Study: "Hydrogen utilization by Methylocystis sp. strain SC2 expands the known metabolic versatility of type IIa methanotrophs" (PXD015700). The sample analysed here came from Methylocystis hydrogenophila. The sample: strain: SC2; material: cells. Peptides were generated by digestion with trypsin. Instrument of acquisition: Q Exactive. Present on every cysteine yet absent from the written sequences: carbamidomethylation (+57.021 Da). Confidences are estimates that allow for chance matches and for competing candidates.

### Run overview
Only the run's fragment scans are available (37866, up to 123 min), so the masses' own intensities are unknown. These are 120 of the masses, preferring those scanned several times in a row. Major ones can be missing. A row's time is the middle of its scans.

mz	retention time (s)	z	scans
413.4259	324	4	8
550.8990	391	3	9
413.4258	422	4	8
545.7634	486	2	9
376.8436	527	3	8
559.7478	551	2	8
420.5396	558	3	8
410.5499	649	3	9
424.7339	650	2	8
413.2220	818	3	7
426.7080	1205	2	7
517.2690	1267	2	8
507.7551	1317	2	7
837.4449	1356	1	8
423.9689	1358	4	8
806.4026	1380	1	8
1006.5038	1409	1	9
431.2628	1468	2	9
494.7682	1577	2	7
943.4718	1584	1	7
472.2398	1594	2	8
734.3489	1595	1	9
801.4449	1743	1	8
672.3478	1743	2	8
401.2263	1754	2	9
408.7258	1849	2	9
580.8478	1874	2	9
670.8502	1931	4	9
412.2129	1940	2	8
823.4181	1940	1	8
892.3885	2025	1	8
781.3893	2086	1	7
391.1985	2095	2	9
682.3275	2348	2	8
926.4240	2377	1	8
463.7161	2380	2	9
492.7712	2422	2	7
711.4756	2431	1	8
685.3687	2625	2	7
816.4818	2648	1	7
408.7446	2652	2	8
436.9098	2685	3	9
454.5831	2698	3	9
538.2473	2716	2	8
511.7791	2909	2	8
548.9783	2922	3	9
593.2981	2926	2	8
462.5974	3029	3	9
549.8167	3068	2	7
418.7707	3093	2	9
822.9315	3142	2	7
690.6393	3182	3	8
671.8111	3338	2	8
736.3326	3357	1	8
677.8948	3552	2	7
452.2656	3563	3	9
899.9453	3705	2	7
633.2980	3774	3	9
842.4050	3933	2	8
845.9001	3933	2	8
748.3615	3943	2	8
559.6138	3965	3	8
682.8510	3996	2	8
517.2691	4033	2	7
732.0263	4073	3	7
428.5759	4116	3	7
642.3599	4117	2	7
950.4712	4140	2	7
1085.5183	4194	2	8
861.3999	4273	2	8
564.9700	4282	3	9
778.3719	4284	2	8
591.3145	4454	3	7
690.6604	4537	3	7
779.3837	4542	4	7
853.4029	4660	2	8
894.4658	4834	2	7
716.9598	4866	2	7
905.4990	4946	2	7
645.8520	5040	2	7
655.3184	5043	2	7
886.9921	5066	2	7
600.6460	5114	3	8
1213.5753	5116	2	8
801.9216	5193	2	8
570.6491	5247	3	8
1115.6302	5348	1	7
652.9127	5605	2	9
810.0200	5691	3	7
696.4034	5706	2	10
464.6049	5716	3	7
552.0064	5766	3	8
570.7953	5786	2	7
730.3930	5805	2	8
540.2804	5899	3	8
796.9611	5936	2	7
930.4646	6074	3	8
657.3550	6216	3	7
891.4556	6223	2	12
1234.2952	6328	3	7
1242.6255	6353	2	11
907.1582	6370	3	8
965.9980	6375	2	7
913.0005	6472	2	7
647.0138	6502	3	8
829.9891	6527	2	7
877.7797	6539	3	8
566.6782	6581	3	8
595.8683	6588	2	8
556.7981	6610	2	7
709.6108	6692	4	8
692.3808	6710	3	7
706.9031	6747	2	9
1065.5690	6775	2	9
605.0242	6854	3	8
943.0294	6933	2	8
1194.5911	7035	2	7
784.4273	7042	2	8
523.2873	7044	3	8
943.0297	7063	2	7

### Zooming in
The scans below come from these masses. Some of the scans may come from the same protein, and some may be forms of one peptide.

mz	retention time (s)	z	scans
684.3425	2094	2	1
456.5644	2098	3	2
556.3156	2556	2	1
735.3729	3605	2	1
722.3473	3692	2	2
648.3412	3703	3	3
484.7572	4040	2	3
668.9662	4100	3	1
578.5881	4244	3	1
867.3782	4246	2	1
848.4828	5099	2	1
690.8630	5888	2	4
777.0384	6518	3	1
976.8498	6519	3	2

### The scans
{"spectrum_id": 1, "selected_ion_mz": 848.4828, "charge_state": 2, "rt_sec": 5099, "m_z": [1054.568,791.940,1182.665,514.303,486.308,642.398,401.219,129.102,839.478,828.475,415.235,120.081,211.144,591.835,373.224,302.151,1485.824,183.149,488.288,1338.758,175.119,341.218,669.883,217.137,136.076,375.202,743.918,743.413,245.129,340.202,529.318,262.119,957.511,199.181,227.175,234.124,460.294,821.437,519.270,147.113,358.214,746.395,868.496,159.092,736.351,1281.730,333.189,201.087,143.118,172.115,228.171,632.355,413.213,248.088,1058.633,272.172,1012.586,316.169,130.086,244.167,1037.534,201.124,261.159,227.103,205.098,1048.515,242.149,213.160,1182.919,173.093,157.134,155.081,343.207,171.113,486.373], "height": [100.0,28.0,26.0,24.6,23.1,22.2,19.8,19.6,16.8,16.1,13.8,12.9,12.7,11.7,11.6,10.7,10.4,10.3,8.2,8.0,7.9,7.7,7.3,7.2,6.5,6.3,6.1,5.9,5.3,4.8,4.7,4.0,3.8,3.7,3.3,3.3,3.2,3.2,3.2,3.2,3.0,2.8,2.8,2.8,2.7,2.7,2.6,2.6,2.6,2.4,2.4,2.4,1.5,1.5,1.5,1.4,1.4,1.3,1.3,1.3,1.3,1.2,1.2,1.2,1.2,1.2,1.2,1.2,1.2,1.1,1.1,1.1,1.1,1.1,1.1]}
Peak identities:
175.119: y1
333.189: y3
519.270: y4
632.355: y5
828.475: y7
957.511: y8
1054.568: y9
1182.665: y10
591.835: y10(2+)
1281.730: y11
1338.758: y12
669.883: y12(2+)
1485.824: y13
743.413: y13(2+)
791.940: y14(2+)
211.144: b2
358.214: b3
415.235: b4
514.303: b5
642.398: b6
868.496: b8
245.129: y2-17
1037.534: y9-17
340.202: b3-18
183.149: a2
486.308: a5
839.478: precursor-18(2+)
205.098: int. FG
213.160: int. VL
227.103: int. PE
228.171: int. VK
302.151: int. PFG
401.219: int. PFGV
529.318: int. PFGVK
120.081: immonium F
159.092: immonium W
743.918: y13(2+) 13C
Putative IDs:
  LPFGVKPEPVLWASR, secure
Protein: Glucan biosynthesis protein D (F7D13_02135, A0ABX6EDF8, Methylocystis rosea)

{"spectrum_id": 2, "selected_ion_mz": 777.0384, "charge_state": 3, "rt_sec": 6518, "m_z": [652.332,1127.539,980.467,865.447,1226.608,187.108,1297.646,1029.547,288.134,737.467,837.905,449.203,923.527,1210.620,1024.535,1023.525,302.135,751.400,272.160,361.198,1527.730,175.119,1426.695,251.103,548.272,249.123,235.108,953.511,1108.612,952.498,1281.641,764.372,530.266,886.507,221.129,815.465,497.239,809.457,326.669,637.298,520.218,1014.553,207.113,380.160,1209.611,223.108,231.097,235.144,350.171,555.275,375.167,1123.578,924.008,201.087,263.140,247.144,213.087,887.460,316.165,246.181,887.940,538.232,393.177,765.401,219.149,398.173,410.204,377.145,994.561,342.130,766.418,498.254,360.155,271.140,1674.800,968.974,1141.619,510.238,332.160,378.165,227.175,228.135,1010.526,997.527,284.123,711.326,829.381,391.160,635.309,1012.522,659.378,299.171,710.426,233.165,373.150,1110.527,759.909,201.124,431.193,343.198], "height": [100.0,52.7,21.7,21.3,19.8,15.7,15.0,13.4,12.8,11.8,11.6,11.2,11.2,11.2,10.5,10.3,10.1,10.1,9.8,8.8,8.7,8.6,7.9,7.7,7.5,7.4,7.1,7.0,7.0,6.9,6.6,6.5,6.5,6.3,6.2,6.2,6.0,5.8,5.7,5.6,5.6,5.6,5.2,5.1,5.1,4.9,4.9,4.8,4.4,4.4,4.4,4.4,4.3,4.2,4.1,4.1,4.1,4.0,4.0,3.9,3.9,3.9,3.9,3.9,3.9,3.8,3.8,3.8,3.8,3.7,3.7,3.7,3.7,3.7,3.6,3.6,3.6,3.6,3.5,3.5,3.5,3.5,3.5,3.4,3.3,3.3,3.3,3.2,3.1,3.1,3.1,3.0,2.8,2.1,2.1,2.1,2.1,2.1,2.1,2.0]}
Peak identities:
175.119: y1
361.198: y2
498.254: y3
555.275: y4
652.332: y5
326.669: y5(2+)
751.400: y6
865.447: y7
980.467: y8
1127.539: y9
1226.608: y10
1297.646: y11
1426.695: y12
1527.730: y13
764.372: y13(2+)
1674.800: y14
837.905: y14(2+)
968.974: y16(2+)
393.177: b4
635.309: y5-17
288.134: b3-18
375.167: b4-18
538.232: b5-18
637.298: b6-18
201.087: int. EA
207.113: int. FS-28
213.087: int. TE-18
219.149: int. VF-28
221.129: int. TF-28
223.108: int. SY-28
231.097: int. TE
235.108: int. FS
235.144: int. YV-28
247.144: int. VF
249.123: int. TF
251.103: int. SY
263.140: int. YV
284.123: int. TEA-18
302.135: int. TEA
332.160: int. SYV-18
350.171: int. SYV
360.155: int. FTE-18
377.145: int. FDN
378.165: int. FTE
380.160: int. FSY-18
398.173: int. FSY
449.203: int. FTEA
497.239: int. FSYV
Putative IDs:
  GTFSYVFTEAVFDNVPGHWR, secure
Protein: Glucan biosynthesis protein D (F7D13_02135, A0ABX6EDF8, Methylocystis rosea)

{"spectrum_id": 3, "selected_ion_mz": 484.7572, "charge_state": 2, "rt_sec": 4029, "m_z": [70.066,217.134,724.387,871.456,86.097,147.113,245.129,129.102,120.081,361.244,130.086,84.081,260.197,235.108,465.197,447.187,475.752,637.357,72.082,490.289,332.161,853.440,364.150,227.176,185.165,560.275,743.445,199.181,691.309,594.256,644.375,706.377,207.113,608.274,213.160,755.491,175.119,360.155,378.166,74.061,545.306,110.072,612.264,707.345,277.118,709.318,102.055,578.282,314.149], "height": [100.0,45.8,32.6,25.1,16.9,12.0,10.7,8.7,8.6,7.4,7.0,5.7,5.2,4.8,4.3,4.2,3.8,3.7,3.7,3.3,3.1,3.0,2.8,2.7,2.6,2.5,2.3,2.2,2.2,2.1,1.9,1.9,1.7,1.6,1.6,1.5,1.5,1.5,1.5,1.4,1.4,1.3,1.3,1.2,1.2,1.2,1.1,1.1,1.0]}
Peak identities:
147.113: y1
260.197: y2
361.244: y3
490.289: y4
637.357: y5
724.387: y6
871.456: y7
245.129: b2
332.161: b3
608.274: b5
709.318: b6
129.102: y1-18
130.086: y1-17
706.377: y6-18
853.440: y7-18
314.149: b3-18
691.309: b6-18
217.134: a2
475.752: precursor-18(2+)
207.113: int. FS-28
235.108: int. FS
277.118: int. FE
360.155: int. FET-18
364.150: int. SFE
378.166: int. FET
465.197: int. SFET
70.066: immonium P
74.061: immonium T
84.081: immonium K-17
86.097: immonium L/I
102.055: immonium E
120.081: immonium F
Putative IDs:
  PFSFETLK, secure
Protein: Glucan biosynthesis protein D (F7D13_02135, A0ABX6EDF8, Methylocystis rosea)

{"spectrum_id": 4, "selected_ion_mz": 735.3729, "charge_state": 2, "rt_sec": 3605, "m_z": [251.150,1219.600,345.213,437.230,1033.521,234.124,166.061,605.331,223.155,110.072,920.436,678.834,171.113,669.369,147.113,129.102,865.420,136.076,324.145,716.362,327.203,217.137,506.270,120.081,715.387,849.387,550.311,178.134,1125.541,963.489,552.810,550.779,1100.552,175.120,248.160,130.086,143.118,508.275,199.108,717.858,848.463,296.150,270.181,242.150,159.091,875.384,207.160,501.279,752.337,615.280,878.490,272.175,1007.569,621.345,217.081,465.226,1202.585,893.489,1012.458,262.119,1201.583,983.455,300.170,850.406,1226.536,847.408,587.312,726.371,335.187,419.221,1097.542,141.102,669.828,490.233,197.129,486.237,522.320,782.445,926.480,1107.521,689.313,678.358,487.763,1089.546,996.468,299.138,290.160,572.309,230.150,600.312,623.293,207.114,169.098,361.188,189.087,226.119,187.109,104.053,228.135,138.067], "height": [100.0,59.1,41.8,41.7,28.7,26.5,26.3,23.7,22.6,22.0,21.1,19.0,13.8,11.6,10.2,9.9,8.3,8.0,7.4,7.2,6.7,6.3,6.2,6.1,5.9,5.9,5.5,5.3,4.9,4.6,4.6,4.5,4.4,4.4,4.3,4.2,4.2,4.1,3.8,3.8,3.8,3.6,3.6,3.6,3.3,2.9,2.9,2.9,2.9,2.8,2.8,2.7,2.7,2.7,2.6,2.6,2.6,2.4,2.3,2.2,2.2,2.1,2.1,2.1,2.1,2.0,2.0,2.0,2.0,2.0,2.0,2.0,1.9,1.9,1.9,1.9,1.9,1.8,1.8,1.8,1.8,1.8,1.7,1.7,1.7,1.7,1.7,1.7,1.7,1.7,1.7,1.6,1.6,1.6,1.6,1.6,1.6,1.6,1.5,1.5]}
Peak identities:
147.113: y1
248.160: y2
345.213: y3
508.275: y4
605.331: y5
920.436: y8
1033.521: y9
1219.600: y10
678.834: y11(2+)
251.150: b2
437.230: b3
550.311: b4
621.345: b5
865.420: b7
1125.541: b9
129.102: y1-18
130.086: y1-17
230.150: y2-18
327.203: y3-18
716.362: y6-18
1201.583: y10-18
669.828: y11-18(2+)
419.221: b3-18
847.408: b7-18
1107.521: b9-18
223.155: a2
522.320: a4
1097.542: a9
726.371: precursor-18(2+)
171.113: int. PT-28
199.108: int. PT
272.175: int. WL-28
296.150: int. HW-28
300.170: int. WL
324.145: int. HW
486.237: int. WLAD
110.072: immonium H
136.076: immonium Y
159.091: immonium W
1202.585: y10-18 13C
Putative IDs:
  LHWLADEPYPTK, secure
Protein: Glucan biosynthesis protein D (F7D13_02135, A0ABX6EDF8, Methylocystis rosea)

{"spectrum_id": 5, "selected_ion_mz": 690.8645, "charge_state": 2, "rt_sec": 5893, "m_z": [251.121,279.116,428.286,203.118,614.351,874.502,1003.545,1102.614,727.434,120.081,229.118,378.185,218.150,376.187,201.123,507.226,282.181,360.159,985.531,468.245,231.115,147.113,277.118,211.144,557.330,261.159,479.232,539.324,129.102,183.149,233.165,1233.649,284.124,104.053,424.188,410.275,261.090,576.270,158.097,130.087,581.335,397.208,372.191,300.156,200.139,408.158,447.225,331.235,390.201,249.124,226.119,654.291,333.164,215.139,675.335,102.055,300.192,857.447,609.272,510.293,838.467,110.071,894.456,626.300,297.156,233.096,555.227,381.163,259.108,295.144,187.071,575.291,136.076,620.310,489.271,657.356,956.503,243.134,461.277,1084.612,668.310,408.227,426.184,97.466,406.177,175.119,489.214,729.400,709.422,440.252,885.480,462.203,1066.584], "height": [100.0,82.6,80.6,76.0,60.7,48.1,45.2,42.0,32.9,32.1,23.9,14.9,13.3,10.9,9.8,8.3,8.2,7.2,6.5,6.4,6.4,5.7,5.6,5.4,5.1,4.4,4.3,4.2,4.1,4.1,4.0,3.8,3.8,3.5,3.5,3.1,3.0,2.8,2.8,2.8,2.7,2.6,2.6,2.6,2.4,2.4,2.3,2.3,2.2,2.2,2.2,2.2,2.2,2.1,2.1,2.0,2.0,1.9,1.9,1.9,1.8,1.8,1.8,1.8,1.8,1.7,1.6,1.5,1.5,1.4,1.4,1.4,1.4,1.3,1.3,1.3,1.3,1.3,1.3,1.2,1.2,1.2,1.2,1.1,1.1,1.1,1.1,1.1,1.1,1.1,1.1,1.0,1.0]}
Peak identities:
147.113: y1
218.150: y2
331.235: y3
428.286: y4
557.330: y5
614.351: y6
727.434: y7
874.502: y8
1003.545: y9
1102.614: y10
1233.649: y11
279.116: b2
378.185: b3
507.226: b4
654.291: b5
129.102: y1-18
130.087: y1-17
200.139: y2-18
201.123: y2-17
410.275: y4-18
539.324: y5-18
709.422: y7-18
985.531: y9-18
1084.612: y10-18
489.214: b4-18
251.121: a2
479.232: a4
626.300: a5
183.149: int. PL-28
187.071: int. GE
211.144: int. PL
229.118: int. VE
231.115: int. MV
233.165: int. FL-28
249.124: int. EF-28
259.108: int. EF-18
261.159: int. FL
277.118: int. EF
282.181: int. PLA
284.124: int. GEP
300.156: int. LGE
360.159: int. MVE
372.191: int. EFL-18
376.187: int. VEF
390.201: int. EFL
397.208: int. LGEP
447.225: int. EFLG
489.271: int. VEFL
102.055: immonium E
104.053: immonium M
120.081: immonium F
Putative IDs:
  FMVEFLGEPLAK, secure
Protein: Glucan biosynthesis protein D (F7D13_02135, A0ABX6EDF8, Methylocystis rosea)

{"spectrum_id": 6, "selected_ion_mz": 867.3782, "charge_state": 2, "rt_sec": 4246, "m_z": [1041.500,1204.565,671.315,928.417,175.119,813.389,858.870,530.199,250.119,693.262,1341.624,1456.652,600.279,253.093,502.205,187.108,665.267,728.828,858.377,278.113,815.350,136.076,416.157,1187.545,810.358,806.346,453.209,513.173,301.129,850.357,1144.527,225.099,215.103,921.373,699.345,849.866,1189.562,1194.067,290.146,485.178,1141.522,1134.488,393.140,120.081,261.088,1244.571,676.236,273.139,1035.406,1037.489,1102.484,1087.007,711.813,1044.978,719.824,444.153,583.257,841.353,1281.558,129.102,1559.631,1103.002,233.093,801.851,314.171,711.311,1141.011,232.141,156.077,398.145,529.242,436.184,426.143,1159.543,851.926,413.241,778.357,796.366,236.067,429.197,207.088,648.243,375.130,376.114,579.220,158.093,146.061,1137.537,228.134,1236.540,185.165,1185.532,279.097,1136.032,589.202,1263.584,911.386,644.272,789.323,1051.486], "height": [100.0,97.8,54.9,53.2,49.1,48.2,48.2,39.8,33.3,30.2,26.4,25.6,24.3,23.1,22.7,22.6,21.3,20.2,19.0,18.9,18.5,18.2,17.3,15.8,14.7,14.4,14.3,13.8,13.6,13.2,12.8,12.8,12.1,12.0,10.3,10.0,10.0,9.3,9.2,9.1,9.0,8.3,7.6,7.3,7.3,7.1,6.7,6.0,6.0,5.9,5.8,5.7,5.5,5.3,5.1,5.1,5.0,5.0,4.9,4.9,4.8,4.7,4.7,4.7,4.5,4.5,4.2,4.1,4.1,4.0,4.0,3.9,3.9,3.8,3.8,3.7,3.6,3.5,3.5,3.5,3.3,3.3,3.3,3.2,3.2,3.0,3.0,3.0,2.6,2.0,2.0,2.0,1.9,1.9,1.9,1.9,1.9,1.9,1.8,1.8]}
Peak identities:
175.119: y1
290.146: y2
453.209: y3
600.279: y4
699.345: y5
813.389: y6
928.417: y7
1041.500: y8
1204.565: y9
1341.624: y10
671.315: y10(2+)
1456.652: y11
728.828: y11(2+)
810.358: y12(2+)
278.113: b2
393.140: b3
530.199: b4
693.262: b5
806.346: b6
921.373: b7
1134.488: b9
1281.558: b10
1559.631: b12
158.093: y1-17
436.184: y3-17
583.257: y4-17
796.366: y6-17
911.386: y7-17
1187.545: y9-17
719.824: y11-18(2+)
801.851: y12-17(2+)
261.088: b2-17
375.130: b3-18
376.114: b3-17
513.173: b4-17
676.236: b5-17
789.323: b6-17
250.119: a2
502.205: a4
665.267: a5
858.377: precursor-18(2+)
858.870: precursor-17(2+)
225.099: int. DH-28
253.093: int. DH
279.097: int. YD
301.129: int. HY
416.157: int. YDH
529.242: int. DHYL
579.220: int. YDHY
120.081: immonium F
136.076: immonium Y
Putative IDs:
  NYDHYLDNVFYDR, secure
Protein: Glucan biosynthesis protein D (F7D13_02135, A0ABX6EDF8, Methylocystis rosea)

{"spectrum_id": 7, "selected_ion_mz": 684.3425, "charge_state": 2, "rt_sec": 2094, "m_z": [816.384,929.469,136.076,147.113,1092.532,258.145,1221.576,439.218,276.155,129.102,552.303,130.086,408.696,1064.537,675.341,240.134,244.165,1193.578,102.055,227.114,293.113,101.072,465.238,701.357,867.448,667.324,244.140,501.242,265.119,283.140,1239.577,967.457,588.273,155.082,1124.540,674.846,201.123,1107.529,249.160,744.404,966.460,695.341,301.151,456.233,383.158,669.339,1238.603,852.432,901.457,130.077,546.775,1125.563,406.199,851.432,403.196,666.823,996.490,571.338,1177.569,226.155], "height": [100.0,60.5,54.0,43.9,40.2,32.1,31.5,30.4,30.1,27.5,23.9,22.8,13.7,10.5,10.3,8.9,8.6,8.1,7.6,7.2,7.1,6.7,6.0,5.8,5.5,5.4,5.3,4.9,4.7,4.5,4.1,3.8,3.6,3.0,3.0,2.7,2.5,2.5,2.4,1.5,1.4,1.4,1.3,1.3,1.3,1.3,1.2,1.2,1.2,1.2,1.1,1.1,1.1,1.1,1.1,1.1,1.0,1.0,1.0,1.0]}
Peak identities:
147.113: y1
276.155: y2
439.218: y3
552.303: y4
667.324: y5
867.448: y7
996.490: y8
1124.540: y9
244.140: b2
501.242: b4
588.273: b5
701.357: b6
816.384: b7
408.696: b7(2+)
929.469: b8
465.238: b8(2+)
1092.532: b9
1221.576: b10
129.102: y1-18
130.086: y1-17
258.145: y2-18
1107.529: y9-17
227.114: b2-17
456.233: b8-18(2+)
1064.537: a9
1193.578: a10
675.341: precursor-18(2+)
201.123: int. SL
265.119: int. YE-28
293.113: int. YE
406.199: int. IYE
101.072: immonium Q
102.055: immonium E
136.076: immonium Y
Putative IDs:
  SRQESLDIYEK, secure
Protein: Aspartyl-tRNA amidotransferase subunit B (LMG27198_31660, A0A9W6GWK4, Methylocystis echinoides)

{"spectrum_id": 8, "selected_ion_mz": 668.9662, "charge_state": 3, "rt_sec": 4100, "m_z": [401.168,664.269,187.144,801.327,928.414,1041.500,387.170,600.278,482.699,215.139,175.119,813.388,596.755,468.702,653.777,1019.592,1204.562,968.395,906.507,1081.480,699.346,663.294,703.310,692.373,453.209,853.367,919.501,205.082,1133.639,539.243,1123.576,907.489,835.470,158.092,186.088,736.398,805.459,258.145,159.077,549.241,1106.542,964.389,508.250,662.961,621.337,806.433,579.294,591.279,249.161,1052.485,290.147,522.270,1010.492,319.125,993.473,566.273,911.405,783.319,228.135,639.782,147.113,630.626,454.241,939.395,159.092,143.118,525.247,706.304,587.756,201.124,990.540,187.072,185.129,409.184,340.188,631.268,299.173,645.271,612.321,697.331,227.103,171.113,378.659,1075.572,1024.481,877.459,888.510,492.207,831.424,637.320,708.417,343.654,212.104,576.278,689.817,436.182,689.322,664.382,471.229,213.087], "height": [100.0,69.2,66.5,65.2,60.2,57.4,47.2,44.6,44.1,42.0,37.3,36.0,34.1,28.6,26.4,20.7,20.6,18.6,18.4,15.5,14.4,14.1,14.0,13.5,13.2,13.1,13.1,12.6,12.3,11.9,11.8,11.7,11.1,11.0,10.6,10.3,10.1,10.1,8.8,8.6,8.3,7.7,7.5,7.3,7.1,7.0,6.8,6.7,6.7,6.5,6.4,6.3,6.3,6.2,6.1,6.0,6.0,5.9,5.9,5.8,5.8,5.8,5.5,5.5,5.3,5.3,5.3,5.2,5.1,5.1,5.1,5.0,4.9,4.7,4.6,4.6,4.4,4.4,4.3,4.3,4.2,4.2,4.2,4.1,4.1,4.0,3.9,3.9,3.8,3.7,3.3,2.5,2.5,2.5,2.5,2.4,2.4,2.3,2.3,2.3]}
Relative to scan 6, this peptide measures about 271.13 Da heavier. The peaks in common include that scan's y2, y3, y4, y5, y6, y7, y8 and y9. Shifted by that mass: scan 6's b2 to 549.241 (b4 here), b3 to 664.269 (b5 here), b4 to 801.327 (b6 here), b5 to 964.389 (b7 here).
Peak identities:
175.119: y1
290.147: y2
453.209: y3
600.278: y4
699.346: y5
813.388: y6
928.414: y7
1041.500: y8
1204.562: y9
630.626: y14(3+)
549.241: b4
664.269: b5
801.327: b6
401.168: b6(2+)
964.389: b7
482.699: b7(2+)
539.243: b8(2+)
596.755: b9(2+)
653.777: b10(2+)
703.310: b11(2+)
158.092: y1-17
436.182: y3-17
1024.481: y8-17
783.319: b6-18
662.961: precursor-18(3+)
663.294: precursor-17(3+)
Putative IDs:
  DRNYDHYLDNVFYDR, secure
Protein: Glucan biosynthesis protein D (F7D13_02135, A0ABX6EDF8, Methylocystis rosea)

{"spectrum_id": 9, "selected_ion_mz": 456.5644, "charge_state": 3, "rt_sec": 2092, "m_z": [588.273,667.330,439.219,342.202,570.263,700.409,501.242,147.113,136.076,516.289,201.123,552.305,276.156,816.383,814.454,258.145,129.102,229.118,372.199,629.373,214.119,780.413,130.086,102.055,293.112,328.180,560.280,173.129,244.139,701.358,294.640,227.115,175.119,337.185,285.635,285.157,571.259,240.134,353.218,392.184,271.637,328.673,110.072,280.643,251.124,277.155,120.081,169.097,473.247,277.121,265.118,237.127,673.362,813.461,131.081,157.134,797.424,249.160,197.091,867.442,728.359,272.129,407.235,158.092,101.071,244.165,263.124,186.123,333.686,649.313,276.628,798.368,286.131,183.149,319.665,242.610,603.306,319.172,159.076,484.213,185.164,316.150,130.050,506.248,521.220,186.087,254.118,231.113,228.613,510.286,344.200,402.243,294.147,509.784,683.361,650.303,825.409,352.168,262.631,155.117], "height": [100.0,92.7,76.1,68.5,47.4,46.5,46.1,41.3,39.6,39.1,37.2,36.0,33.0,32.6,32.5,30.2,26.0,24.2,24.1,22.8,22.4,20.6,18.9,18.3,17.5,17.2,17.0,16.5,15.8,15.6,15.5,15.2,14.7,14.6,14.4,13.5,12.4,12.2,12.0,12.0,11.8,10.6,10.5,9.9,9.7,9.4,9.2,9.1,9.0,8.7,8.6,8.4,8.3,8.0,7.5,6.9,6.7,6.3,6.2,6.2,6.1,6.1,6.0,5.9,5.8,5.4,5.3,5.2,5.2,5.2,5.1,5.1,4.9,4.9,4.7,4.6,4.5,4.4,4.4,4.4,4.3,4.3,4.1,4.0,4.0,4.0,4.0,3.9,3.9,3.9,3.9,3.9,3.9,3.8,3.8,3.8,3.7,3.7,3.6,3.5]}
The same neutral mass as scan 7, in a different charge state and at about the same time. Recurring here: that scan's b6, b7, y1, y2, y3, y4, y5 and y7.
Peak identities:
147.113: y1
276.156: y2
439.219: y3
552.305: y4
667.330: y5
780.413: y6
867.442: y7
244.139: b2
372.199: b3
501.242: b4
251.124: b4(2+)
588.273: b5
294.640: b5(2+)
701.358: b6
816.383: b7
129.102: y1-18
130.086: y1-17
258.145: y2-18
649.313: y5-18
650.303: y5-17
227.115: b2-17
484.213: b4-17
242.610: b4-17(2+)
570.263: b5-18
285.635: b5-18(2+)
798.368: b7-18
344.200: a3
473.247: a4
560.280: a5
673.362: a6
173.129: int. SL-28
201.123: int. SL
229.118: int. LD
249.160: int. IY-28
265.118: int. YE-28
277.155: int. IY
293.112: int. YE
316.150: int. SLD
342.202: int. LDI
392.184: int. DIY
521.220: int. DIYE
101.071: immonium Q
102.055: immonium E
136.076: immonium Y
Putative IDs:
  SRQESLDIYEK, secure
Protein: Aspartyl-tRNA amidotransferase subunit B (LMG27198_31660, A0A9W6GWK4, Methylocystis echinoides)
Likely co-fragmented peptide: VNALNNIR, 2+, precursor 457.26. Ions: y1 175.119, b2 214.119, b3 285.157, y3 402.243, y4 516.289, y5 629.373, y6 700.409, y7 814.454

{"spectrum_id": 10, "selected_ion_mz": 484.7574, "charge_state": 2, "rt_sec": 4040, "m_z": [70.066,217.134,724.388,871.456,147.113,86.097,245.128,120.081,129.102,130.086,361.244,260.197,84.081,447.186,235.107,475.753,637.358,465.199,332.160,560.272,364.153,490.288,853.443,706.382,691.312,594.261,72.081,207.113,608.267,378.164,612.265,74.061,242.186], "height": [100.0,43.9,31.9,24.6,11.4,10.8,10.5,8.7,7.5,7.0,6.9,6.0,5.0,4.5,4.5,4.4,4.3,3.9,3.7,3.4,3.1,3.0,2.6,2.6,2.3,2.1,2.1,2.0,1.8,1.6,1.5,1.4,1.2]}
The same precursor as scan 3 and at about the same time. Shared peaks include that scan's b5, y1, y2, y3, y4, y5, y6 and y7.
Peak identities:
147.113: y1
260.197: y2
361.244: y3
490.288: y4
637.358: y5
724.388: y6
871.456: y7
245.128: b2
332.160: b3
608.267: b5
129.102: y1-18
130.086: y1-17
242.186: y2-18
706.382: y6-18
853.443: y7-18
691.312: b6-18
217.134: a2
475.753: precursor-18(2+)
207.113: int. FS-28
235.107: int. FS
364.153: int. SFE
378.164: int. FET
465.199: int. SFET
70.066: immonium P
74.061: immonium T
84.081: immonium K-17
86.097: immonium L/I
120.081: immonium F
Putative IDs:
  PFSFETLK, secure
Protein: Glucan biosynthesis protein D (F7D13_02135, A0ABX6EDF8, Methylocystis rosea)

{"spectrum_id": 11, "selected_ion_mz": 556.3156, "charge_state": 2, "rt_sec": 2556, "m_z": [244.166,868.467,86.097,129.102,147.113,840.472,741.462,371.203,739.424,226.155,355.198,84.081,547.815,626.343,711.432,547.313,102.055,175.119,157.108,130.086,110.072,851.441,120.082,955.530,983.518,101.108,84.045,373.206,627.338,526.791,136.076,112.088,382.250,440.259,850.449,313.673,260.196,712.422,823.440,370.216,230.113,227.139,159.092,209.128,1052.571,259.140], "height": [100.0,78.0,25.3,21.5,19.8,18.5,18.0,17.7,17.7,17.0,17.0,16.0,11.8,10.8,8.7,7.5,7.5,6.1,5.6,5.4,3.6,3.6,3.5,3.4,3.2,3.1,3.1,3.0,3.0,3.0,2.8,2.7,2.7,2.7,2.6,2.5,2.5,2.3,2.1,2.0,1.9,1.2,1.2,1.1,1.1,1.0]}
Peak identities:
147.113: y1
244.166: y2
373.206: y3
955.530: y8
440.259: b4
626.343: b5
313.673: b5(2+)
739.424: b6
370.216: b6(2+)
868.467: b7
129.102: y1-18
130.086: y1-17
226.155: y2-18
227.139: y2-17
355.198: y3-18
850.449: b7-18
851.441: b7-17
711.432: a6
840.472: a7
547.313: precursor-18(2+)
84.045: immonium E-18
84.081: immonium K-17
86.097: immonium L/I
101.108: immonium K
102.055: immonium E
112.088: immonium R-17
159.092: immonium W
Putative IDs:
  RPSVWIEPK, secure
Protein: Glucan biosynthesis protein D (F7D13_02135, A0ABX6EDF8, Methylocystis rosea)

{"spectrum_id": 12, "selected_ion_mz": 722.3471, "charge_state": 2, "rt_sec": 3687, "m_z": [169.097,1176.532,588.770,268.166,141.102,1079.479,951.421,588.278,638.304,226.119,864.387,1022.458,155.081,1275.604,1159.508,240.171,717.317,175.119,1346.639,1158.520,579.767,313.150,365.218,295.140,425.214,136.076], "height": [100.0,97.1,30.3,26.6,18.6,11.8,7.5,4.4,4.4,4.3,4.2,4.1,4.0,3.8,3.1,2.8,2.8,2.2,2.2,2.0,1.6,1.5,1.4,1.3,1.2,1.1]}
Peak identities:
175.119: y1
425.214: y3
588.278: y4
717.317: y5
864.387: y6
951.421: y7
1022.458: y8
1079.479: y9
1176.532: y10
588.770: y10(2+)
1275.604: y11
638.304: y11(2+)
1346.639: y12
169.097: b2
268.166: b3
365.218: b4
1158.520: y10-18
1159.508: y10-17
579.767: y10-18(2+)
141.102: a2
240.171: a3
155.081: int. PG
226.119: int. PGA
313.150: int. PGAS
136.076: immonium Y
Putative IDs:
  PAVPGASFEYSYR, secure
Protein: Glucan biosynthesis protein D (F7D13_02135, A0ABX6EDF8, Methylocystis rosea)

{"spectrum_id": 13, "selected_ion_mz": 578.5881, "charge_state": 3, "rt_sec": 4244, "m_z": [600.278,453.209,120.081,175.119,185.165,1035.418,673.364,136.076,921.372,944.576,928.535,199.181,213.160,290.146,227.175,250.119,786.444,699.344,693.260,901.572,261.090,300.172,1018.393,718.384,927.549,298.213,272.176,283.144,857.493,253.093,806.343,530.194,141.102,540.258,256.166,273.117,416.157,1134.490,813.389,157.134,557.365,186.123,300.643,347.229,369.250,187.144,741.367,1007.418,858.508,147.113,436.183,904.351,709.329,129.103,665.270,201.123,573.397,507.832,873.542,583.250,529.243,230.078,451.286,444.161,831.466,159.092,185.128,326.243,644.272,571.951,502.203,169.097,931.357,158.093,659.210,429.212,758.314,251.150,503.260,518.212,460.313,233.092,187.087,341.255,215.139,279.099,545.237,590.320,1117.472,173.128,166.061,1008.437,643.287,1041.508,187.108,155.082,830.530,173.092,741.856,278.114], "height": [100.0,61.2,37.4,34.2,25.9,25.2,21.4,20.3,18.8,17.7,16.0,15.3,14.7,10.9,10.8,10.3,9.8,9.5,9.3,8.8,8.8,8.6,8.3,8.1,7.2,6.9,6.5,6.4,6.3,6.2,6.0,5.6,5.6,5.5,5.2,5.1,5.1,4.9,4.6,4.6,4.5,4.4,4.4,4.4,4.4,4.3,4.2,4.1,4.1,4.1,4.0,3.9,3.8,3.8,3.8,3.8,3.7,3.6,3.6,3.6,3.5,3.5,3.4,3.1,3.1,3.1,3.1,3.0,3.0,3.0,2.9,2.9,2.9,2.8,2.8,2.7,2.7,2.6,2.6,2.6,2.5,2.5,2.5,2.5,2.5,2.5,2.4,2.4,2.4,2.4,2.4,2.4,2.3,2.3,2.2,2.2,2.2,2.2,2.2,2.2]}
The same neutral mass as scan 6, in a different charge state and at about the same time. Shared peaks include that scan's b9, y1, y2, y3, y4, y5, y6 and y8.
Peak identities:
175.119: y1
290.146: y2
453.209: y3
600.278: y4
300.643: y4(2+)
699.344: y5
813.389: y6
1041.508: y8
278.114: b2
530.194: b4
693.260: b5
806.343: b6
921.372: b7
1035.418: b8
518.212: b8(2+)
1134.490: b9
158.093: y1-17
273.117: y2-17
436.183: y3-17
583.250: y4-17
261.090: b2-17
904.351: b7-17
1018.393: b8-17
250.119: a2
502.203: a4
665.270: a5
1007.418: a8
230.078: int. DN
253.093: int. DH
279.099: int. YD
416.157: int. YDH
529.243: int. DHYL
120.081: immonium F
136.076: immonium Y
Putative IDs:
  NYDHYLDNVFYDR, secure
Protein: Glucan biosynthesis protein D (F7D13_02135, A0ABX6EDF8, Methylocystis rosea)

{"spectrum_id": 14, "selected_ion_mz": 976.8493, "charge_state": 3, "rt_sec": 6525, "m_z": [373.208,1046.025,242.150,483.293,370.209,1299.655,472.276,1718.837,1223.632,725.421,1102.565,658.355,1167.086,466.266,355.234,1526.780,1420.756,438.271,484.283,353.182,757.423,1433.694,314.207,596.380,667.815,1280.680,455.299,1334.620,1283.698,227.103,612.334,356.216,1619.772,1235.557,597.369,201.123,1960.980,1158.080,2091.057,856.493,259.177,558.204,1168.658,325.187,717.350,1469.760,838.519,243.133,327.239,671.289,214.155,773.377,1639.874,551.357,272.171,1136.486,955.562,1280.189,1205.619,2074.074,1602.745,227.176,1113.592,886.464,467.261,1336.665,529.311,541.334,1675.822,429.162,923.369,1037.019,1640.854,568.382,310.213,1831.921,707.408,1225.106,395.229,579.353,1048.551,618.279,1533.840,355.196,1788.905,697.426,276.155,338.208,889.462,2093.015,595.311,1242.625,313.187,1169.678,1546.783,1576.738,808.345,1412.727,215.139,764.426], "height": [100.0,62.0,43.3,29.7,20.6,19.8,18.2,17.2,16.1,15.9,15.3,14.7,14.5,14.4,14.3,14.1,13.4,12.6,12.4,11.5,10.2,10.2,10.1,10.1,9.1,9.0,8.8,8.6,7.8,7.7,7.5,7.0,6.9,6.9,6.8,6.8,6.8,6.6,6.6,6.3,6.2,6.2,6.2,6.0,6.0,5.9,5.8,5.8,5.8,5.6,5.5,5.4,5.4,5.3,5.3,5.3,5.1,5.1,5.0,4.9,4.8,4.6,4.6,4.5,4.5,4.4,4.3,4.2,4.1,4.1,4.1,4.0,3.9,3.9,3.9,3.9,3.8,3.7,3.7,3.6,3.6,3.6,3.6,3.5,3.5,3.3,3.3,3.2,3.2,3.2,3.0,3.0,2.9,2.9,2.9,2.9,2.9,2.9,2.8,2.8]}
Peak identities:
276.155: y2
373.208: y3
1283.698: y11
1420.756: y12
1533.840: y13
889.462: y15(2+)
2091.057: y18
1046.025: y18(2+)
1102.565: y19(2+)
1167.086: y20(2+)
1223.632: y21(2+)
242.150: b3
370.209: b4
483.293: b5
596.380: b6
725.421: b7
355.196: y3-18
1037.019: y18-18(2+)
1158.080: y20-18(2+)
353.182: b4-17
466.266: b5-17
579.353: b6-17
707.408: b7-18
214.155: a3
455.299: a5
568.382: a6
697.426: a7
215.139: int. IE-28
227.103: int. PE
227.176: int. LI
243.133: int. IE
313.187: int. AIQ
338.208: int. LIE-18
355.234: int. IQL
356.216: int. LIE
429.162: int. PTDD
558.204: int. PTDDE
671.289: int. PTDDEI
Putative IDs:
  GAIQLIEIPTDDEIHDNIVVIWAPEK, secure
Protein: Glucan biosynthesis protein D (F7D13_02135, A0ABX6EDF8, Methylocystis rosea)

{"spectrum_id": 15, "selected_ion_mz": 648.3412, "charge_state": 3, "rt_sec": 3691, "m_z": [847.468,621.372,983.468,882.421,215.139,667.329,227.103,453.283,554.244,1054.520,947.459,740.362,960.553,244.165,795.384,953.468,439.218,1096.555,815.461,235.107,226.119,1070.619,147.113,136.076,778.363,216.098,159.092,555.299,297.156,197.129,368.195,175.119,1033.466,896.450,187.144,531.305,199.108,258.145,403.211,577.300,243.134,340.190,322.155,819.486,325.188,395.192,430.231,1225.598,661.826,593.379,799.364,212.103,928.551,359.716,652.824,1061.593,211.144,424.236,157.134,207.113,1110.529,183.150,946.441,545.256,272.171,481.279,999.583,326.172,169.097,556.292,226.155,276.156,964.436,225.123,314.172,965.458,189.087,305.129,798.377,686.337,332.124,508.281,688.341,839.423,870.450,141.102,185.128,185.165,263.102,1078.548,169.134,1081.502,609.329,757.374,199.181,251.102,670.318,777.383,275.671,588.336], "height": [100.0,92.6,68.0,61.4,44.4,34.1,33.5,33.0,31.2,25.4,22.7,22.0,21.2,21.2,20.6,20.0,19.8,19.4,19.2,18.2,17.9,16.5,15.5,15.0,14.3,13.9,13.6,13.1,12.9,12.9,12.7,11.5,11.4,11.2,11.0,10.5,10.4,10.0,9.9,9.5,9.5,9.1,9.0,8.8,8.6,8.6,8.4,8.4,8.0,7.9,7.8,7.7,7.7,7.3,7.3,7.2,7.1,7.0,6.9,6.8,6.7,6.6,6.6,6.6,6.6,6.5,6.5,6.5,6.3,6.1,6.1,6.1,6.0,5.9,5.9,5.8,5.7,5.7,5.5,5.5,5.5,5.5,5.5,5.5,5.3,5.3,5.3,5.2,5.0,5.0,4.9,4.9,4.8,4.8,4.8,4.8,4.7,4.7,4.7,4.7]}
Peak identities:
147.113: y1
276.156: y2
439.218: y3
554.244: y4
667.329: y5
795.384: y6
882.421: y7
983.468: y8
1096.555: y9
1225.598: y10
661.826: y11(2+)
226.155: b2
453.283: b4
275.671: b5(2+)
621.372: b6
359.716: b7(2+)
847.468: b8
424.236: b8(2+)
960.553: b9
1061.593: b10
531.305: b10(2+)
258.145: y2-18
777.383: y6-18
778.363: y6-17
965.458: y8-18
1078.548: y9-18
652.824: y11-18(2+)
688.341: y12-18(2+)
593.379: a6
141.102: int. PA-28
169.097: int. PA
183.150: int. IP-28
187.144: int. IT-28
189.087: int. TS
197.129: int. IT-18
199.108: int. PE-28
211.144: int. IP
212.103: int. PN
215.139: int. IT
216.098: int. SQ
227.103: int. PE
325.188: int. PNI
340.190: int. PEI
395.192: int. PAPE
136.076: immonium Y
Putative IDs:
  KPNIPAPEITSQIDYEK, secure
Protein: Glucan biosynthesis protein D (F7D13_02135, A0ABX6EDF8, Methylocystis rosea)
Likely co-fragmented peptide: ELTGGVYFGEPK, 2+, precursor 648.83. Ions: b2 243.134, y2 244.165, y4 430.231, y5 577.300, y6 740.362, y8 896.450, y9 953.468, y10 1054.520

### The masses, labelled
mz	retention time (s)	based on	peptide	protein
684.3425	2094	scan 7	SRQESLDIYEK	Aspartyl-tRNA amidotransferase subunit B (A0A9W6GWK4)
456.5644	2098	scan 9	SRQESLDIYEK	Aspartyl-tRNA amidotransferase subunit B (A0A9W6GWK4)
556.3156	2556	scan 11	RPSVWIEPK	Glucan biosynthesis protein D (A0ABX6EDF8)
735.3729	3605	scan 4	LHWLADEPYPTK	Glucan biosynthesis protein D (A0ABX6EDF8)
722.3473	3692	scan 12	PAVPGASFEYSYR	Glucan biosynthesis protein D (A0ABX6EDF8)
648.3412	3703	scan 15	KPNIPAPEITSQIDYEK	Glucan biosynthesis protein D (A0ABX6EDF8)
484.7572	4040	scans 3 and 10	PFSFETLK	Glucan biosynthesis protein D (A0ABX6EDF8)
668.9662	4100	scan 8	DRNYDHYLDNVFYDR	Glucan biosynthesis protein D (A0ABX6EDF8)
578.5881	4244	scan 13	NYDHYLDNVFYDR	Glucan biosynthesis protein D (A0ABX6EDF8)
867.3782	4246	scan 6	NYDHYLDNVFYDR	Glucan biosynthesis protein D (A0ABX6EDF8)
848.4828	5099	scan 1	LPFGVKPEPVLWASR	Glucan biosynthesis protein D (A0ABX6EDF8)
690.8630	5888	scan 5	FMVEFLGEPLAK	Glucan biosynthesis protein D (A0ABX6EDF8)
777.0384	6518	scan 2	GTFSYVFTEAVFDNVPGHWR	Glucan biosynthesis protein D (A0ABX6EDF8)
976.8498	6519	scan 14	GAIQLIEIPTDDEIHDNIVVIWAPEK	Glucan biosynthesis protein D (A0ABX6EDF8)

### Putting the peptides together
- Scans 1, 2, 3, 4, 5, 6, 8, 10, 11, 12, 13, 14 and 15: 11 peptides of Glucan biosynthesis protein D (F7D13_02135, A0ABX6EDF8, Methylocystis rosea). These scans cover residues 44-51, 64-80, 339-362, 368-418 and 444-490 of its 527 residues.